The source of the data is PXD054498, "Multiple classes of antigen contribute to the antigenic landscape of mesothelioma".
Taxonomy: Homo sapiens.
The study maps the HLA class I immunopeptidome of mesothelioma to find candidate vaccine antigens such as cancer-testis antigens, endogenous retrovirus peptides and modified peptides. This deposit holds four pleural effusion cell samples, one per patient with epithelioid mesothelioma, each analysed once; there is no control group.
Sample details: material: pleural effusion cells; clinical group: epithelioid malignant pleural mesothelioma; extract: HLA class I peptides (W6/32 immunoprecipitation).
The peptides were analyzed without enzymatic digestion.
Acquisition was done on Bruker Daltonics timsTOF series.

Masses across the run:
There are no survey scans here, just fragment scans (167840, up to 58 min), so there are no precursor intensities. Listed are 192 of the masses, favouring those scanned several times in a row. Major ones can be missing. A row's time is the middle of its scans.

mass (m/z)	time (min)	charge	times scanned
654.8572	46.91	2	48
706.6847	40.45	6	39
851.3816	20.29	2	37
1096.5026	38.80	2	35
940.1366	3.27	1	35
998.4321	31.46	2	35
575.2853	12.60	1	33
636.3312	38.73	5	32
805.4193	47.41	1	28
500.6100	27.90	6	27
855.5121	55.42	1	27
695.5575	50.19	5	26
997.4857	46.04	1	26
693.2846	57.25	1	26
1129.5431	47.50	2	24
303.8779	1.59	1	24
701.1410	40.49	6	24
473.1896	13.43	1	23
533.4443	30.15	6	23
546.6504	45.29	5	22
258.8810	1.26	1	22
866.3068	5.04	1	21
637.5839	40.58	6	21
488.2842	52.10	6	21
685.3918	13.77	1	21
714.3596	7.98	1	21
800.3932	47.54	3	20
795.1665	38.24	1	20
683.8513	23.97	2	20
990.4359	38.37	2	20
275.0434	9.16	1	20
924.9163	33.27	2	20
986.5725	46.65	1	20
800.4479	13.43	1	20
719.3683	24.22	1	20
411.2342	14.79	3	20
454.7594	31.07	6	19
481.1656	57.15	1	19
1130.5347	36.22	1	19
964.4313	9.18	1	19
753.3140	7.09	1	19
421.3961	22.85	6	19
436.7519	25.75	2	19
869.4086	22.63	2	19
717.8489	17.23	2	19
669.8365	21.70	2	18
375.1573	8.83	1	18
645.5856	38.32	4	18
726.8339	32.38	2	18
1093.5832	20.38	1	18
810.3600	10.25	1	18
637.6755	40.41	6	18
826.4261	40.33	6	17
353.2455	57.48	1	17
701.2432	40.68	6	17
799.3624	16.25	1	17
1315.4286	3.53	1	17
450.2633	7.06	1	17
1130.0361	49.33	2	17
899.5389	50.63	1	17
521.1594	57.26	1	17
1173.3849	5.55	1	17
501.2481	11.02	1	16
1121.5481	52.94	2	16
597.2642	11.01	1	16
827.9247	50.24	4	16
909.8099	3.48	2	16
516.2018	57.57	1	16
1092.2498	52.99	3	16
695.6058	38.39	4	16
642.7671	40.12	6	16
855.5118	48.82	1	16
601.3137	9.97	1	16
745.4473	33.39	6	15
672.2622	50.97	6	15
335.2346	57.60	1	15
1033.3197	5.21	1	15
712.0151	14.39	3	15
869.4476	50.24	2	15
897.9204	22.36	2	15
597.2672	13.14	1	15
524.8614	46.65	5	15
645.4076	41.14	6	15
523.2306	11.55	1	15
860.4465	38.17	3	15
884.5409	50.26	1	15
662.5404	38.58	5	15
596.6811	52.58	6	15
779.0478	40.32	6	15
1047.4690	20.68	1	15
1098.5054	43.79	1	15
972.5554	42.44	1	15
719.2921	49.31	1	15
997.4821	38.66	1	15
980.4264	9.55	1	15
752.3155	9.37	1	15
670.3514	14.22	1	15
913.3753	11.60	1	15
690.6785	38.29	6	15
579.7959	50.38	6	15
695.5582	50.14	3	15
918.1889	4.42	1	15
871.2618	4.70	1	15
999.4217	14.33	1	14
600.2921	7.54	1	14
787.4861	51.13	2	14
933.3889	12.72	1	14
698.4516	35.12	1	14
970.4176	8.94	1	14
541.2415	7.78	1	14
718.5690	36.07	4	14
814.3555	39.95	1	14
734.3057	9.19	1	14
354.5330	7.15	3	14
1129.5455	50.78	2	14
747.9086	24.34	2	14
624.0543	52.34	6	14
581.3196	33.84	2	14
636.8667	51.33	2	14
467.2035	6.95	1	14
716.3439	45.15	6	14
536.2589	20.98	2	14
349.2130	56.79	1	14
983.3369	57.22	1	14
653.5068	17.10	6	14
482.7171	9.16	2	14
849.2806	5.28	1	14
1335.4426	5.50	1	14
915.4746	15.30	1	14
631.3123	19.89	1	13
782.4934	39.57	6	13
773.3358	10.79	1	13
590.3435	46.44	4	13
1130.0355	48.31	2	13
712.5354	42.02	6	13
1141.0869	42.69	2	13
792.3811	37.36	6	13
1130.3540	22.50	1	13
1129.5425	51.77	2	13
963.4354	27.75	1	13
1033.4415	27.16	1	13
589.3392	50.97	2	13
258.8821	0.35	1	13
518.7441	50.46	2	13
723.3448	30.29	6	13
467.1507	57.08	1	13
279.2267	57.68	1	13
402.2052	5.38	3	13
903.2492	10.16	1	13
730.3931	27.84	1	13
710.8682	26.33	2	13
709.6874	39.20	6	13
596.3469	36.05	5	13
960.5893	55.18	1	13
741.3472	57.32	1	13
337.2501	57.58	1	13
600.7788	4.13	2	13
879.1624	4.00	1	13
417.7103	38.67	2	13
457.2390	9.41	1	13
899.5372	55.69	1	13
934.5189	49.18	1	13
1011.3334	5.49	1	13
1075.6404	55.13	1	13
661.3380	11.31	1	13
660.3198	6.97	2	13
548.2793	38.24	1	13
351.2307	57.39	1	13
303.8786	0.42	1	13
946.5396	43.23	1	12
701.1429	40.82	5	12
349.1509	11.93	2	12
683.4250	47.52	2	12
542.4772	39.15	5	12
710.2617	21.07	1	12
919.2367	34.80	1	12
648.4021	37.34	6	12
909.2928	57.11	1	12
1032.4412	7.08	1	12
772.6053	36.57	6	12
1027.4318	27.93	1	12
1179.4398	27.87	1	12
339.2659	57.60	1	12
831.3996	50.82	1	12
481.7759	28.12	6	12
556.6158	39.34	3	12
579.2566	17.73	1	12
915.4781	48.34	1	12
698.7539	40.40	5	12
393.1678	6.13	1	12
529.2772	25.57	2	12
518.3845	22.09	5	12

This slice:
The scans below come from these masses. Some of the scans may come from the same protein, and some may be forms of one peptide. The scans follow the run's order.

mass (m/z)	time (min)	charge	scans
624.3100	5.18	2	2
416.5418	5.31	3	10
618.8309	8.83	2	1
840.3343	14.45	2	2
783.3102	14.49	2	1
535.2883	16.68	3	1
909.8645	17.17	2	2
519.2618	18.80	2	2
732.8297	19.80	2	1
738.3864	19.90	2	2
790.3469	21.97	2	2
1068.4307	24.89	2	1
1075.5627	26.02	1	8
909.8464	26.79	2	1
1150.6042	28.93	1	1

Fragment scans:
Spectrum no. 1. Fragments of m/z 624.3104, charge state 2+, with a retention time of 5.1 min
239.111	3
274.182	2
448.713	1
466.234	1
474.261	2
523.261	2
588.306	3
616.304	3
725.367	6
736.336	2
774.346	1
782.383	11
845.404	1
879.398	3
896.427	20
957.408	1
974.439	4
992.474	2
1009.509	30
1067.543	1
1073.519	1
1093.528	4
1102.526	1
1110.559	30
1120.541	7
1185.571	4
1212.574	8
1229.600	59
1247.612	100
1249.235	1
Call: HTINGHNAEVR
Probability: 99%
Not ruled out: none
Source protein: Heterogeneous nuclear ribonucleoproteins A2/B1 (HNRNPA2B1, P22626)
Fragment ions: 239.111 (b2), 274.182 (y2), 448.713 (y8^2+), 466.234 (b4), 474.261 (y4), 523.261 (b5), 588.306 (y5), 725.367 (y6), 774.346 (b7), 782.383 (y7), 845.404 (b8), 879.398 (y8-17), 896.427 (y8), 957.408 (b9-17), 974.439 (b9), 992.474 (y9-17), 1009.509 (y9), 1073.519 (b10), 1093.528 (y10-17), 1110.559 (y10), 1247.612 (p)

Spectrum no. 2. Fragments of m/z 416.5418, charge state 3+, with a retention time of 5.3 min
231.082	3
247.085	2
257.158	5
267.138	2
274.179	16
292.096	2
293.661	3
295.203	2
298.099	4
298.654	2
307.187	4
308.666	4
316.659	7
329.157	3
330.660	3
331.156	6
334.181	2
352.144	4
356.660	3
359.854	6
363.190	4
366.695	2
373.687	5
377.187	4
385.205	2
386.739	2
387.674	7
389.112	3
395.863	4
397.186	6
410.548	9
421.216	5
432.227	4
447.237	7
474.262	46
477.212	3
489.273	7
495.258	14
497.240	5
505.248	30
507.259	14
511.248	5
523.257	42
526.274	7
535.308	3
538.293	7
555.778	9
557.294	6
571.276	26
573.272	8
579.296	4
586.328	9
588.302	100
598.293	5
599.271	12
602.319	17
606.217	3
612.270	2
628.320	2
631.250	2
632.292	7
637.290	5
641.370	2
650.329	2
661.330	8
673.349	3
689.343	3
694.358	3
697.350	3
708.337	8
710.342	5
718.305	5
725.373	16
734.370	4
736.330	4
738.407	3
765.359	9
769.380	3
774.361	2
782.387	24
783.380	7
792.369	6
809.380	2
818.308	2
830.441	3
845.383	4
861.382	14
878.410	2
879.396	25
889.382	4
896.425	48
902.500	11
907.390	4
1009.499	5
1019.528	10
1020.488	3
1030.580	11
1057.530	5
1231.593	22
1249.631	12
The same neutral mass as scan 1, at another charge and at about the same time. The peaks in common include that scan's b7, y2, y4, y5, y6, y7, y8 and y9.
Call: HTINGHNAEVR
Probability: 99%
Not ruled out: none
Source protein: Heterogeneous nuclear ribonucleoproteins A2/B1 (HNRNPA2B1, P22626)
Fragment ions: 257.158 (y2-17), 274.179 (y2), 330.660 (b6^2+), 334.181 (b3-18), 363.190 (y6^2+), 385.205 (y3-18), 387.674 (b7^2+), 410.548 (p-18^3+), 474.262 (y4), 495.258 (a5), 505.248 (y9^2+), 523.257 (b5), 555.778 (y10^2+), 571.276 (y5-17), 588.302 (y5), 708.337 (y6-17), 725.373 (y6), 765.359 (y7-17), 774.361 (b7), 782.387 (y7), 783.380 (y7 13C), 845.383 (b8), 878.410 (y8-18), 879.396 (y8-17), 896.425 (y8), 1009.499 (y9)

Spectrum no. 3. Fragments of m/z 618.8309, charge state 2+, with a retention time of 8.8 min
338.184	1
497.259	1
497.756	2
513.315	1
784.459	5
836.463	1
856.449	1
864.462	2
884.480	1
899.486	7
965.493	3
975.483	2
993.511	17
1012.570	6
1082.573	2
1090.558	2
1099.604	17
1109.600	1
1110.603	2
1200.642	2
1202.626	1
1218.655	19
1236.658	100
Call: HSIDGRVVEPK
Probability: 99%
Not ruled out: none
Source protein: Heterogeneous nuclear ribonucleoproteins A2/B1 (HNRNPA2B1, P22626)
Fragment ions: 338.184 (b3), 497.259 (b9^2+), 784.459 (y7), 836.463 (a8), 864.462 (b8), 899.486 (y8), 975.483 (b9-18), 993.511 (b9), 1012.570 (y9), 1082.573 (y10-17), 1090.558 (b10), 1099.604 (y10), 1236.658 (p)

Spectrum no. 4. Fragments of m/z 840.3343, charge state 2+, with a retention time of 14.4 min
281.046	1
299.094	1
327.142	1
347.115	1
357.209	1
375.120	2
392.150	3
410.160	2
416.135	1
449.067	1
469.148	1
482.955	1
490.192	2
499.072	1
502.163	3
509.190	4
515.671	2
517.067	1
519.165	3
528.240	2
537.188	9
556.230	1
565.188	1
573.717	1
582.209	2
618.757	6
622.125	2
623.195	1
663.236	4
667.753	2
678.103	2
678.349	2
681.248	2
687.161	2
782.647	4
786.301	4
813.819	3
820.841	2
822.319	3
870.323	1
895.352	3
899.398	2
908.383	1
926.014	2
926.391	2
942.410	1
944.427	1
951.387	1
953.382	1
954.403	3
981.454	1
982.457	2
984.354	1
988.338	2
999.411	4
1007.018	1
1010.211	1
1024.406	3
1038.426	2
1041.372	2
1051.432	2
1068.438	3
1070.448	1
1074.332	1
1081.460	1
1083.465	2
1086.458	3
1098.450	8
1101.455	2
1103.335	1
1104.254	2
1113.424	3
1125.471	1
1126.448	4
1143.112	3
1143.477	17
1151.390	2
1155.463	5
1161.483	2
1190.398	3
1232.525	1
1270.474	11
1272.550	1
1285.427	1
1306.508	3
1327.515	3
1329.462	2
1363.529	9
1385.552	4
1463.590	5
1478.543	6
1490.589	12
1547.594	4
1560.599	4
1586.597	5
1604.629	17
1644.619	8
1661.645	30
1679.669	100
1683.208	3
Call: GGSDGYGSGRGFGDGYNG
Probability: 99%
Not ruled out: none
Source protein: Heterogeneous nuclear ribonucleoproteins A2/B1 (HNRNPA2B1, P22626)
Fragment ions: 299.094 (b4-18), 392.150 (y4-18), 410.160 (y4), 509.190 (a6), 519.165 (b6-18), 537.188 (b6), 565.188 (y6-17), 582.209 (y6), 663.236 (b8-18), 681.248 (b8), 786.301 (y8), 942.410 (y9), 951.387 (b11), 999.411 (y10), 1068.438 (y11-18), 1070.448 (a12), 1081.460 (b12-17), 1086.458 (y11), 1098.450 (b12), 1125.471 (y12-18), 1126.448 (y12-17), 1143.477 (y12), 1155.463 (b13), 1270.474 (b14), 1306.508 (y13), 1327.515 (b15), 1363.529 (y14), 1478.543 (y15), 1490.589 (b16), 1547.594 (y16-18), 1586.597 (b17-18), 1604.629 (b17), 1679.669 (p)

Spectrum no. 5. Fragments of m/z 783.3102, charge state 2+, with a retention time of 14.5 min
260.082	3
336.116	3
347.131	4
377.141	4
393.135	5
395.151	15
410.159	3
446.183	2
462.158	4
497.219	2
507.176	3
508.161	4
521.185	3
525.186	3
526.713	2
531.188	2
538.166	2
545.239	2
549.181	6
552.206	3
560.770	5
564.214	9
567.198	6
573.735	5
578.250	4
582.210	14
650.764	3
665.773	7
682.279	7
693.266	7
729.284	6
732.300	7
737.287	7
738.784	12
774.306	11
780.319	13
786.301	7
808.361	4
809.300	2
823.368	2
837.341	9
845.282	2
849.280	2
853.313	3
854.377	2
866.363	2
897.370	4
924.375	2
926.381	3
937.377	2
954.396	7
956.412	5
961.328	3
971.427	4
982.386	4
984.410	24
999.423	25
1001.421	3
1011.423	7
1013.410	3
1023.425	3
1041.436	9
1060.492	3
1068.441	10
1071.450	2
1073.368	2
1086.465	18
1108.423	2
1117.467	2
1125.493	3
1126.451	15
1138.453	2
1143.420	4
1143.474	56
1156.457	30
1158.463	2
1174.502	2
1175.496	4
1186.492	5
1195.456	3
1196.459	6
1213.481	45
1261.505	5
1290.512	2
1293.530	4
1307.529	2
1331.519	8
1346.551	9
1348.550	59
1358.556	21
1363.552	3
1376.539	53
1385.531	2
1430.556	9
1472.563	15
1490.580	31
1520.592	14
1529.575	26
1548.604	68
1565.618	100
Against scan 4, this peptide measures about 114.05 Da lighter. Shared peaks include scan 4's y4, y6, y8, y10, y11, y12 and y14. Moved by the same mass: scan 4's b8 to 567.198 (b6 here), b11 to 837.341 (b9 here), b12 to 984.410 (b10 here), b13 to 1041.436 (b11 here), b15 to 1213.481 (b13 here).
Call: SDGYGSGRGFGDGYNG
Probability: 99%
Not ruled out: none
Source protein: Heterogeneous nuclear ribonucleoproteins A2/B1 (HNRNPA2B1, P22626)
Fragment ions: 260.082 (b3), 336.116 (y3-17), 377.141 (internal-GFGD), 393.135 (y4-17), 410.159 (y4), 462.158 (b5-18), 507.176 (y5-18), 508.161 (y5-17), 525.186 (y5), 549.181 (b6-18), 567.198 (b6), 582.210 (y6), 682.279 (y14^2+), 729.284 (y7), 737.287 (b15-17^2+), 774.306 (p-18^2+), 780.319 (b8), 786.301 (y8), 837.341 (b9), 924.375 (y9-18), 956.412 (a10), 982.386 (y10-17), 984.410 (b10), 999.423 (y10), 1023.425 (b11-18), 1041.436 (b11), 1068.441 (y11-18), 1086.465 (y11), 1126.451 (y12-17), 1138.453 (b12-18), 1143.474 (y12), 1156.457 (b12), 1195.456 (b13-18), 1196.459 (b13-17), 1213.481 (b13), 1346.551 (y14-17), 1348.550 (a14), 1363.552 (y14), 1376.539 (b14), 1472.563 (b15-18), 1490.580 (b15), 1565.618 (p)

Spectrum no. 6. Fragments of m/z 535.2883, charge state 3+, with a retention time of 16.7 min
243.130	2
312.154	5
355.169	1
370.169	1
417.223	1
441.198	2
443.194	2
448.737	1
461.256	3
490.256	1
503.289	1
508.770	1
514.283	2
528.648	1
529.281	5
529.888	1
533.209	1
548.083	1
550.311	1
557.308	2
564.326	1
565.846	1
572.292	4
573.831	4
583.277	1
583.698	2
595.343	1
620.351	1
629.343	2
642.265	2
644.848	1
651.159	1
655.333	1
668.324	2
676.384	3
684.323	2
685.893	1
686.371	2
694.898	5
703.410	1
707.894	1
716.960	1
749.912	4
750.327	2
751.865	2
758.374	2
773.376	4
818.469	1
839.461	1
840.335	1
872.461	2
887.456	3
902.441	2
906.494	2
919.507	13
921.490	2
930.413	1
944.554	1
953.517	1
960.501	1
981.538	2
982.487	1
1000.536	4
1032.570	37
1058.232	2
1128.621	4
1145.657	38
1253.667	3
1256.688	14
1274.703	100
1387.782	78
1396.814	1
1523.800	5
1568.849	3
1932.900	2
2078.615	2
Call: DTIEIITDRQSGKK
Probability: 99%
Not ruled out: none
Source protein: Heterogeneous nuclear ribonucleoproteins A2/B1 (HNRNPA2B1, P22626)
Fragment ions: 243.130 (internal-IE), 312.154 (b3-18), 441.198 (b4-18), 529.281 (b9^2+), 564.326 (y10-18^2+), 572.292 (b5), 629.343 (y11-17^2+), 685.893 (y12-17^2+), 703.410 (y6), 818.469 (y7), 902.441 (y8-17), 919.507 (y8), 1032.570 (y9), 1128.621 (y10-17), 1145.657 (y10), 1256.688 (y11-18), 1274.703 (y11), 1387.782 (y12)

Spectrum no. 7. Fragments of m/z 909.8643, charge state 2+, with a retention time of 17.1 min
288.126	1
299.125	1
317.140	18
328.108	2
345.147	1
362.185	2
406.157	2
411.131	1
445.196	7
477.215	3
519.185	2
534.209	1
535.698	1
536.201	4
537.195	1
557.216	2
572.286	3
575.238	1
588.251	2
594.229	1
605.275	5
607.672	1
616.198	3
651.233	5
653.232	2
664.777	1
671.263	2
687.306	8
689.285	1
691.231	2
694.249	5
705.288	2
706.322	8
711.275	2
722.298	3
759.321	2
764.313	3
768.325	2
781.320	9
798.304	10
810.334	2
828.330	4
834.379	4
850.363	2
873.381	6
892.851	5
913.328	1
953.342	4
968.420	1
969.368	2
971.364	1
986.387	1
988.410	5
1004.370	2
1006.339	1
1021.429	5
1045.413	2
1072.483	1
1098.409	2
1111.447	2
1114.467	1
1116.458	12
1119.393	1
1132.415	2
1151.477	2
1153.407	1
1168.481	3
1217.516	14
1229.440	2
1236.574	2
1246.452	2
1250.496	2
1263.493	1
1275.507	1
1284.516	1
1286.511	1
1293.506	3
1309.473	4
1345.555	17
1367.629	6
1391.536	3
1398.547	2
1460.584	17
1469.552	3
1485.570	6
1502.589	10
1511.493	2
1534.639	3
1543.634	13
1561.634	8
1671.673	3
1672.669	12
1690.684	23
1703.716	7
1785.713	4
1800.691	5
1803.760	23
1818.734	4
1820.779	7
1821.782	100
Call: SGNYNDFGNYNQQPSN
Probability: 99%
Not ruled out: none
Source protein: Heterogeneous nuclear ribonucleoproteins A2/B1 (HNRNPA2B1, P22626)
Fragment ions: 299.125 (y3-18), 317.140 (y3), 445.196 (y4), 519.185 (b5-17), 536.201 (b5), 537.195 (b5 13C), 651.233 (b6), 687.306 (y6), 798.304 (b7), 850.363 (y7), 969.368 (b9), 1004.370 (y9-17), 1021.429 (y9), 1132.415 (b10), 1151.477 (y10-17), 1168.481 (y10), 1229.440 (b11-17), 1246.452 (b11), 1485.570 (b13-17), 1502.589 (b13), 1543.634 (y13-17), 1818.734 (p)

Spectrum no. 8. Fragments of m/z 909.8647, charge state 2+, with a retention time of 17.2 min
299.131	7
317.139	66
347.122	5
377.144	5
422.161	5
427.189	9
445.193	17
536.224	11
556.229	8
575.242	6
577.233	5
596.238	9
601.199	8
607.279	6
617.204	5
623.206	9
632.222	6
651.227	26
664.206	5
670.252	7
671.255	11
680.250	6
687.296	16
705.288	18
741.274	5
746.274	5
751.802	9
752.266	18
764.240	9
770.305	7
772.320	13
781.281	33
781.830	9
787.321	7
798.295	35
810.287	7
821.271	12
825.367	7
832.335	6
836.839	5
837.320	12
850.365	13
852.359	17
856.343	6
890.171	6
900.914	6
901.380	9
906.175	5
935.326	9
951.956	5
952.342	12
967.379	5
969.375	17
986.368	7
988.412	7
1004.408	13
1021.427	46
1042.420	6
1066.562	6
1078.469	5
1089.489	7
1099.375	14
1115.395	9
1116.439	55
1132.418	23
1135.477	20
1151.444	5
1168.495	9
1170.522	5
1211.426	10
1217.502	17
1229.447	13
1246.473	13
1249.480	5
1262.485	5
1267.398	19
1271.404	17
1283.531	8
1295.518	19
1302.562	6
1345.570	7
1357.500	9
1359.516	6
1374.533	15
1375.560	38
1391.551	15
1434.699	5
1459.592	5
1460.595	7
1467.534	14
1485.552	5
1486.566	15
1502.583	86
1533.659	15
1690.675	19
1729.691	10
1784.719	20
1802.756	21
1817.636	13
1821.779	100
The same precursor as scan 7 and at about the same time. The peaks in common include scan 7's b11, b13, y3, y4, y6, y7, y9 and y10.
Call: SGNYNDFGNYNQQPSN
Probability: 99%
Not ruled out: none
Source protein: Heterogeneous nuclear ribonucleoproteins A2/B1 (HNRNPA2B1, P22626)
Fragment ions: 299.131 (y3-18), 317.139 (y3), 377.144 (internal-NDF), 422.161 (b4), 427.189 (y4-18), 445.193 (y4), 536.224 (b5), 556.229 (y5-17), 651.227 (b6), 670.252 (y6-17), 687.296 (y6), 770.305 (a7), 781.281 (b7-17), 798.295 (b7), 832.335 (y7-18), 837.320 (b8-18), 850.365 (y7), 901.380 (p-17^2+), 952.342 (b9-17), 969.375 (b9), 1004.408 (y9-17), 1021.427 (y9), 1115.395 (b10-17), 1132.418 (b10), 1151.444 (y10-17), 1168.495 (y10), 1229.447 (b11-17), 1246.473 (b11), 1283.531 (y11), 1357.500 (b12-17), 1374.533 (b12), 1485.552 (b13-17), 1502.583 (b13)

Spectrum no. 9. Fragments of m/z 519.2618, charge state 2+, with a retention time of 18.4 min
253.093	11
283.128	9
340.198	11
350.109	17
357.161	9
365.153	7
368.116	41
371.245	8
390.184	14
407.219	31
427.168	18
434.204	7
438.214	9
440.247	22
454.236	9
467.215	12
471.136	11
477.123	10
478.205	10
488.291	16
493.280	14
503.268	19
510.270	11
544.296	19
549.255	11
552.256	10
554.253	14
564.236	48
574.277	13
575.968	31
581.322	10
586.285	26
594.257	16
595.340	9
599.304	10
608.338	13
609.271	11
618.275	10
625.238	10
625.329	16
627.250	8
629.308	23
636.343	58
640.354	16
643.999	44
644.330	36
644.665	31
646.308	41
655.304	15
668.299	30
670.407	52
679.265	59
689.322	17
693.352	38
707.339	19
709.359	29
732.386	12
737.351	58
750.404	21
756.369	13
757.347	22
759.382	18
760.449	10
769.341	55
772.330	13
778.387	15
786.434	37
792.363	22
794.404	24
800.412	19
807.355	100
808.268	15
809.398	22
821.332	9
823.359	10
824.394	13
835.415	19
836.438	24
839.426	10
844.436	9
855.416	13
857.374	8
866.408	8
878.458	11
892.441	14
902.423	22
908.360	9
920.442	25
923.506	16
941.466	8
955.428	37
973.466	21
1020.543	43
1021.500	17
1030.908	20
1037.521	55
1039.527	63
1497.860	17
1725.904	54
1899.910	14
Call: DHDPVDKIV
Probability: 99%
Not ruled out: none
Source protein: Heterogeneous nuclear ribonucleoproteins A2/B1 (HNRNPA2B1, P22626)
Fragment ions: 253.093 (b2), 350.109 (b3-18), 368.116 (b3), 564.236 (b5), 670.407 (y6), 679.265 (b6), 807.355 (b7), 892.441 (a8), 902.423 (b8-18), 920.442 (b8), 1037.521 (p)

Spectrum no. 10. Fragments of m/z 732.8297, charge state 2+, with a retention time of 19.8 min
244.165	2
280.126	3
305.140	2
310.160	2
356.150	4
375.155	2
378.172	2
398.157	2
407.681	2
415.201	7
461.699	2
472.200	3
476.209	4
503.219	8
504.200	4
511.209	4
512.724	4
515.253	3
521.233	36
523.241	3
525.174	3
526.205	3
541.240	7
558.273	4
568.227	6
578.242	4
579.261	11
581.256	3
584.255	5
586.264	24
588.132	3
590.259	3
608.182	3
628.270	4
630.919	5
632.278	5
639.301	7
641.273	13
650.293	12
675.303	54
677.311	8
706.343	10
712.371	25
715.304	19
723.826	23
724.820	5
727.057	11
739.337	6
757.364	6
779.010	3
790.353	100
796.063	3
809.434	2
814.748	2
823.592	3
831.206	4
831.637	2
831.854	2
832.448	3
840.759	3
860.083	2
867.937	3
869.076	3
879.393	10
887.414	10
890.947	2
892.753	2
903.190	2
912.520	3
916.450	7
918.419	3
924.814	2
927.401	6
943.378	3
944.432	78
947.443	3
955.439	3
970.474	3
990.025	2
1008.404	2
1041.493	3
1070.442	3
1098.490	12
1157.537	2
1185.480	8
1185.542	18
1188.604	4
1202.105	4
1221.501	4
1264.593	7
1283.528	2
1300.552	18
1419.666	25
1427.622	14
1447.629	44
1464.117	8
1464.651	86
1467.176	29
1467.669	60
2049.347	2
Call: SRGGGGNFGPGPGSNF
Probability: 99%
Not ruled out: none
Source protein: Heterogeneous nuclear ribonucleoproteins A2/B1 (HNRNPA2B1, P22626)
Fragment ions: 280.126 (y2), 356.150 (internal-PGSN), 415.201 (b5), 503.219 (y5-18), 504.200 (y5-17), 512.724 (b12-17^2+), 521.233 (y5), 541.240 (b13-17^2+), 558.273 (a7), 578.242 (y6), 584.255 (b14-18^2+), 586.264 (b7), 641.273 (b15-18^2+), 650.293 (b15^2+), 675.303 (y7), 715.304 (b8-18), 723.826 (p-18^2+), 790.353 (b9), 879.393 (y9), 887.414 (b10), 927.401 (b11-17), 944.432 (b11), 1041.493 (b12), 1098.490 (b13), 1157.537 (a14), 1185.542 (b14), 1221.501 (y14), 1464.651 (p)

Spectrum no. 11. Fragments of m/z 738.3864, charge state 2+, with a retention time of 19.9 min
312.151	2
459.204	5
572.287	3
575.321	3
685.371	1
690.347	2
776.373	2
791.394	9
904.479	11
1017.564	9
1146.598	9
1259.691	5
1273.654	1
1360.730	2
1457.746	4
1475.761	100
Relative to scan 6, the neutral mass is about 128.08 Da lighter. The peaks in common include scan 6's b5. Shifted by that mass: scan 6's y6 to 575.321 (y5 here), y9 to 904.479 (y8 here), y10 to 1017.564 (y9 here), y11 to 1146.598 (y10 here), y12 to 1259.691 (y11 here).
Call: DTIEIITDRQSGK
Probability: 99%
Not ruled out: none
Source protein: Heterogeneous nuclear ribonucleoproteins A2/B1 (HNRNPA2B1, P22626)
Fragment ions: 312.151 (b3-18), 459.204 (b4), 572.287 (b5), 575.321 (y5), 685.371 (b6), 690.347 (y6), 791.394 (y7), 904.479 (y8), 1017.564 (y9), 1146.598 (y10), 1259.691 (y11), 1360.730 (y12), 1475.761 (p)

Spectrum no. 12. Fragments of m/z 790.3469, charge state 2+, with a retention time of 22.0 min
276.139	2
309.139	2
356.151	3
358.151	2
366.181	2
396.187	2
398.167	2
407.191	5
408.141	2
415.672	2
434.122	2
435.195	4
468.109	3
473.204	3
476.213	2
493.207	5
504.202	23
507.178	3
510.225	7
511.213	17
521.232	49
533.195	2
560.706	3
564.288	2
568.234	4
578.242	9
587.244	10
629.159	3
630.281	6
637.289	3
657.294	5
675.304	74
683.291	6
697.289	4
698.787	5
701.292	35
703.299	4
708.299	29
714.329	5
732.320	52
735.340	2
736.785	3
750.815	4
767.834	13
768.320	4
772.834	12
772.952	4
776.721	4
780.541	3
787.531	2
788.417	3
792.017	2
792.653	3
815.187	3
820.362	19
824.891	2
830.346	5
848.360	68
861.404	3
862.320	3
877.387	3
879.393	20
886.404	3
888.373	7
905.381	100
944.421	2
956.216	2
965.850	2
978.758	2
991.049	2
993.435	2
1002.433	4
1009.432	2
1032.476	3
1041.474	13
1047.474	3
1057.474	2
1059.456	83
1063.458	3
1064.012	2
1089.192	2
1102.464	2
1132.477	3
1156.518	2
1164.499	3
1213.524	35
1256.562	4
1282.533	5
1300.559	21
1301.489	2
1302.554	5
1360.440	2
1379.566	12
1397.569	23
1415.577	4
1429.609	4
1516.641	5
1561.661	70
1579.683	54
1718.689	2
Compared with scan 10, the neutral mass is about 115.03 Da heavier. The peaks in common include that scan's y5, y7 and y9. Moved by the same mass: that scan's b7 to 701.292 (b8 here), b9 to 905.381 (b10 here), b10 to 1002.433 (b11 here), b11 to 1059.456 (b12 here), b13 to 1213.524 (b14 here).
Call: DSRGGGGNFGPGPGSNF
Probability: 99%
Not ruled out: none
Source protein: Heterogeneous nuclear ribonucleoproteins A2/B1 (HNRNPA2B1, P22626)
Fragment ions: 356.151 (internal-PGSN), 396.187 (internal-PGPGS), 473.204 (b5), 493.207 (b11-17^2+), 504.202 (y5-17), 510.225 (internal-PGPGSN), 521.232 (y5), 587.244 (b7), 657.294 (y7-18), 675.304 (y7), 701.292 (b8), 732.320 (y8), 820.362 (a9), 830.346 (b9-18), 848.360 (b9), 877.387 (a10), 879.393 (y9), 905.381 (b10), 993.435 (y10), 1002.433 (b11), 1059.456 (b12), 1164.499 (y13), 1213.524 (b14), 1300.559 (b15), 1397.569 (b16-17), 1579.683 (p)

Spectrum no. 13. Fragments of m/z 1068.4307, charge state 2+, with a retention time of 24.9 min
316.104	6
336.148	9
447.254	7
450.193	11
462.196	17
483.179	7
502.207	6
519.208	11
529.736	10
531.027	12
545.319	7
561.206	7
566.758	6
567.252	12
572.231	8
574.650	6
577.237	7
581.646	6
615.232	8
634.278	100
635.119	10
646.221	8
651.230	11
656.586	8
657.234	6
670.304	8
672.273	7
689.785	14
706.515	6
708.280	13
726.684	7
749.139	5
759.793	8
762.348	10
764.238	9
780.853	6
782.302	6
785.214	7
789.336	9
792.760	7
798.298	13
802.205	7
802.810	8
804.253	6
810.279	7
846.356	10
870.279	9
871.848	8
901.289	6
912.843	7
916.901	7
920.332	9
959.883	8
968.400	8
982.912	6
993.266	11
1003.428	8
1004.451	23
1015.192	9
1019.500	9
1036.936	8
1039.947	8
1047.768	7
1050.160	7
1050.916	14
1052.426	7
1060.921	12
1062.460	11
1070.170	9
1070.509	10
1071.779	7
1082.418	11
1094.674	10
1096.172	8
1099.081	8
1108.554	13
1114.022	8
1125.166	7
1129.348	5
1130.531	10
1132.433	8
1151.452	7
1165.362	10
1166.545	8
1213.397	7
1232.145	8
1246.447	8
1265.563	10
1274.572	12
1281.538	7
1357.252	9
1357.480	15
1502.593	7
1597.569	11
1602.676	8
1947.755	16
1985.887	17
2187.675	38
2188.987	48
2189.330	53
Compared with scan 8, the neutral mass is about 317.13 Da heavier. The peaks in common include scan 8's b6, b7, b10, b11 and b13. Shifted by that mass: scan 8's y3 to 634.278 (y6 here), y6 to 1004.451 (y9 here).
Call: SGNYNDFGNYNQQPSNYGP
Probability: 99%
Not ruled out: none
Source protein: Heterogeneous nuclear ribonucleoproteins A2/B1 (HNRNPA2B1, P22626)
Fragment ions: 336.148 (y3), 450.193 (y4), 462.196 (internal-PSNY), 519.208 (y5-18), 634.278 (y6), 651.230 (b6), 762.348 (y7), 798.298 (b7), 1004.451 (y9), 1132.433 (b10), 1246.447 (b11), 1281.538 (y11), 1357.480 (b12-17), 1502.593 (b13)

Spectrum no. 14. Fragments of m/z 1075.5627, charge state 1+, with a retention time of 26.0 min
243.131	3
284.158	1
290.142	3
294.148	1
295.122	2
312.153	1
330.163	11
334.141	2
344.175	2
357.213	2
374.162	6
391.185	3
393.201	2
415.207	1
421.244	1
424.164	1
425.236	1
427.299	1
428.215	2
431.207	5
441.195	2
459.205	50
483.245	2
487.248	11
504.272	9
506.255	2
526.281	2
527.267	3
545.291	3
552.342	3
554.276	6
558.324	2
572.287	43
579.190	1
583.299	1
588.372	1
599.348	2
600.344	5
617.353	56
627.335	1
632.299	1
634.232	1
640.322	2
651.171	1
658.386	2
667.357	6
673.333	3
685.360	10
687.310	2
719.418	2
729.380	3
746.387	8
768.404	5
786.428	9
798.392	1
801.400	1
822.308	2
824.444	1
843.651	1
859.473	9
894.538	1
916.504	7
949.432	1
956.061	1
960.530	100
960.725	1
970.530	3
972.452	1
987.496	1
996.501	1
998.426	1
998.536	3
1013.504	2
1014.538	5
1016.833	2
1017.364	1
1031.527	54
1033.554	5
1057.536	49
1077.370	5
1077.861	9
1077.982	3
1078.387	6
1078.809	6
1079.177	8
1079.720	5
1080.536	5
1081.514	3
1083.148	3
Relative to scan 11, the neutral mass is about 400.20 Da lighter. Shared peaks include that scan's b4, b5 and b6. Moved by the same mass: that scan's y6 to 290.142 (y2 here), y7 to 391.185 (y3 here), y8 to 504.272 (y4 here), y9 to 617.353 (y5 here), y10 to 746.387 (y6 here).
Call: DTIEIITDR
Probability: 99%
Not ruled out: none
Source protein: Heterogeneous nuclear ribonucleoproteins A2/B1 (HNRNPA2B1, P22626)
Fragment ions: 243.131 (internal-IE), 290.142 (y2), 330.163 (b3), 344.175 (internal-TIE), 391.185 (y3), 431.207 (a4), 441.195 (b4-18), 459.205 (b4), 487.248 (y4-17), 504.272 (y4), 554.276 (b5-18), 572.287 (b5), 599.348 (y5-18), 600.344 (y5-17), 617.353 (y5), 667.357 (b6-18), 685.360 (b6), 729.380 (y6-17), 746.387 (y6), 768.404 (b7-18), 786.428 (b7), 859.473 (y7), 960.530 (y8), 1057.536 (p-18)

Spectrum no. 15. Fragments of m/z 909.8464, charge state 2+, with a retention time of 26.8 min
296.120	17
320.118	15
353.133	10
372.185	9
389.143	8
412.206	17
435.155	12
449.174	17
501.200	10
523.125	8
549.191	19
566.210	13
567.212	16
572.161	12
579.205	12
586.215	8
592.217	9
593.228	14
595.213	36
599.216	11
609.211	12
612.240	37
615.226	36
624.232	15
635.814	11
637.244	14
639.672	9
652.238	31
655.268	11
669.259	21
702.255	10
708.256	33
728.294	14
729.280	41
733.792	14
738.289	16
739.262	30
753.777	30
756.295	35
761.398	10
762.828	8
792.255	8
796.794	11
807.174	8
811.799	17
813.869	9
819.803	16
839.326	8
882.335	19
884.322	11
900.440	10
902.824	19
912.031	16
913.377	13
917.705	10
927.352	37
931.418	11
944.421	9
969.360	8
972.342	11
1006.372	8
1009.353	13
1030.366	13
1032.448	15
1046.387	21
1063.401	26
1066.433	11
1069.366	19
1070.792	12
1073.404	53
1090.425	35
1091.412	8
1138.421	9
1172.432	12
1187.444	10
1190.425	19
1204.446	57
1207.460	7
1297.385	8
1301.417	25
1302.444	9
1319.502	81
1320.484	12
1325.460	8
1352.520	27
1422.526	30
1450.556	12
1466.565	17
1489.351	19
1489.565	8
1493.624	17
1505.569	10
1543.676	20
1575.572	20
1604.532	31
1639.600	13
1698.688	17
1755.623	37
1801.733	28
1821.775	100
Call: YGGGNYGSGNYNDFGNY
Probability: 99%
Not ruled out: none
Source protein: Heterogeneous nuclear ribonucleoproteins A2/B1 (HNRNPA2B1, P22626)
Fragment ions: 296.120 (y2), 320.118 (internal-DFG), 353.133 (y3), 449.174 (b5), 595.213 (b6-17), 612.240 (b6), 615.226 (y5), 652.238 (b7-17), 669.259 (b7), 728.294 (a8), 729.280 (y6), 738.289 (b8-18), 739.262 (b8-17), 756.295 (b8), 927.352 (b10), 1006.372 (y8), 1046.387 (y9-17), 1063.401 (y9), 1073.404 (b11-17), 1090.425 (b11), 1091.412 (b11 13C), 1187.444 (b12-17), 1190.425 (y11-17), 1204.446 (b12), 1207.460 (y11), 1302.444 (b13-17), 1319.502 (b13), 1320.484 (b13 13C), 1352.520 (y12-18), 1466.565 (b14), 1505.569 (b15-18)

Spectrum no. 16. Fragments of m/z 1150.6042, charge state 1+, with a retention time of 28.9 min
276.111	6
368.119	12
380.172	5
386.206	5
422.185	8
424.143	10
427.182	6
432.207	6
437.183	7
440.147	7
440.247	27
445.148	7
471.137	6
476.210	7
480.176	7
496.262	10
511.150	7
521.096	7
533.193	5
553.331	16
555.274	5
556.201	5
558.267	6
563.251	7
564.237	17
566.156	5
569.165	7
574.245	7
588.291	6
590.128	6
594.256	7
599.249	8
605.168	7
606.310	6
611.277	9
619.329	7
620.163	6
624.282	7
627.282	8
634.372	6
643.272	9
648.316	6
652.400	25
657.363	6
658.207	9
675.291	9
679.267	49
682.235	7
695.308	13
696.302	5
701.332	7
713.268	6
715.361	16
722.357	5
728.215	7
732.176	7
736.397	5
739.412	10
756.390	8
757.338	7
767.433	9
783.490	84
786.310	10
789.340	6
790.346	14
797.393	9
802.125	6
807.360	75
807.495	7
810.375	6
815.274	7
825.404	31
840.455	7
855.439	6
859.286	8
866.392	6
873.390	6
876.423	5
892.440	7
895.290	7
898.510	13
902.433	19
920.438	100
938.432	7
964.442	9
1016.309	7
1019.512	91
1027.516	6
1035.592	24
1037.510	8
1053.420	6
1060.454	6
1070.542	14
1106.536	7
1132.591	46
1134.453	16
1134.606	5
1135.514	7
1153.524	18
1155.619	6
Relative to scan 9, the neutral mass is about 113.09 Da heavier. The peaks in common include that scan's b3, b5, b6, b7 and b8. Moved by the same mass: that scan's y6 to 783.490 (y7 here).
Call: DHDPVDKIVL
Probability: 99%
Not ruled out: none
Source protein: Heterogeneous nuclear ribonucleoproteins A2/B1 (HNRNPA2B1, P22626)
Fragment ions: 368.119 (b3), 427.182 (internal-DPVD), 440.247 (internal-PVDK), 553.331 (internal-PVDKI), 564.237 (b5), 652.400 (internal-PVDKIV), 679.267 (b6), 783.490 (y7), 789.340 (b7-18), 790.346 (b7-17), 807.360 (b7), 892.440 (a8), 898.510 (y8), 902.433 (b8-18), 920.438 (b8), 1019.512 (b9), 1035.592 (y9), 1132.591 (p-18)

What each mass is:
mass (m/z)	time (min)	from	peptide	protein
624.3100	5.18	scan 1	HTINGHNAEVR	HNRNPA2B1
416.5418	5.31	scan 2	HTINGHNAEVR	HNRNPA2B1
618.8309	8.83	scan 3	HSIDGRVVEPK	HNRNPA2B1
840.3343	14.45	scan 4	GGSDGYGSGRGFGDGYNG	HNRNPA2B1
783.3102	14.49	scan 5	SDGYGSGRGFGDGYNG	HNRNPA2B1
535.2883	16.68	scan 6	DTIEIITDRQSGKK	HNRNPA2B1
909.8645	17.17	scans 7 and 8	SGNYNDFGNYNQQPSN	HNRNPA2B1
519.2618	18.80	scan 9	DHDPVDKIV	HNRNPA2B1
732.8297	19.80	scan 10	SRGGGGNFGPGPGSNF	HNRNPA2B1
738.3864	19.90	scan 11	DTIEIITDRQSGK	HNRNPA2B1
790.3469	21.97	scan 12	DSRGGGGNFGPGPGSNF	HNRNPA2B1
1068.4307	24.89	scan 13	SGNYNDFGNYNQQPSNYGP	HNRNPA2B1
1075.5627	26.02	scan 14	DTIEIITDR	HNRNPA2B1
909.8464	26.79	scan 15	YGGGNYGSGNYNDFGNY	HNRNPA2B1
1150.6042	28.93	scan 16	DHDPVDKIVL	HNRNPA2B1

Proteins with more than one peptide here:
- Scans 1, 2, 3, 4, 5, 6, 7, 8, 9, 10, 11, 12, 13, 14, 15 and 16: 14 peptides of Heterogeneous nuclear ribonucleoproteins A2/B1 (HNRNPA2B1, P22626). These scans cover residues 84-94, 139-152, 162-171, 175-185, 211-227, 229-246 and 290-315 of its 353 residues.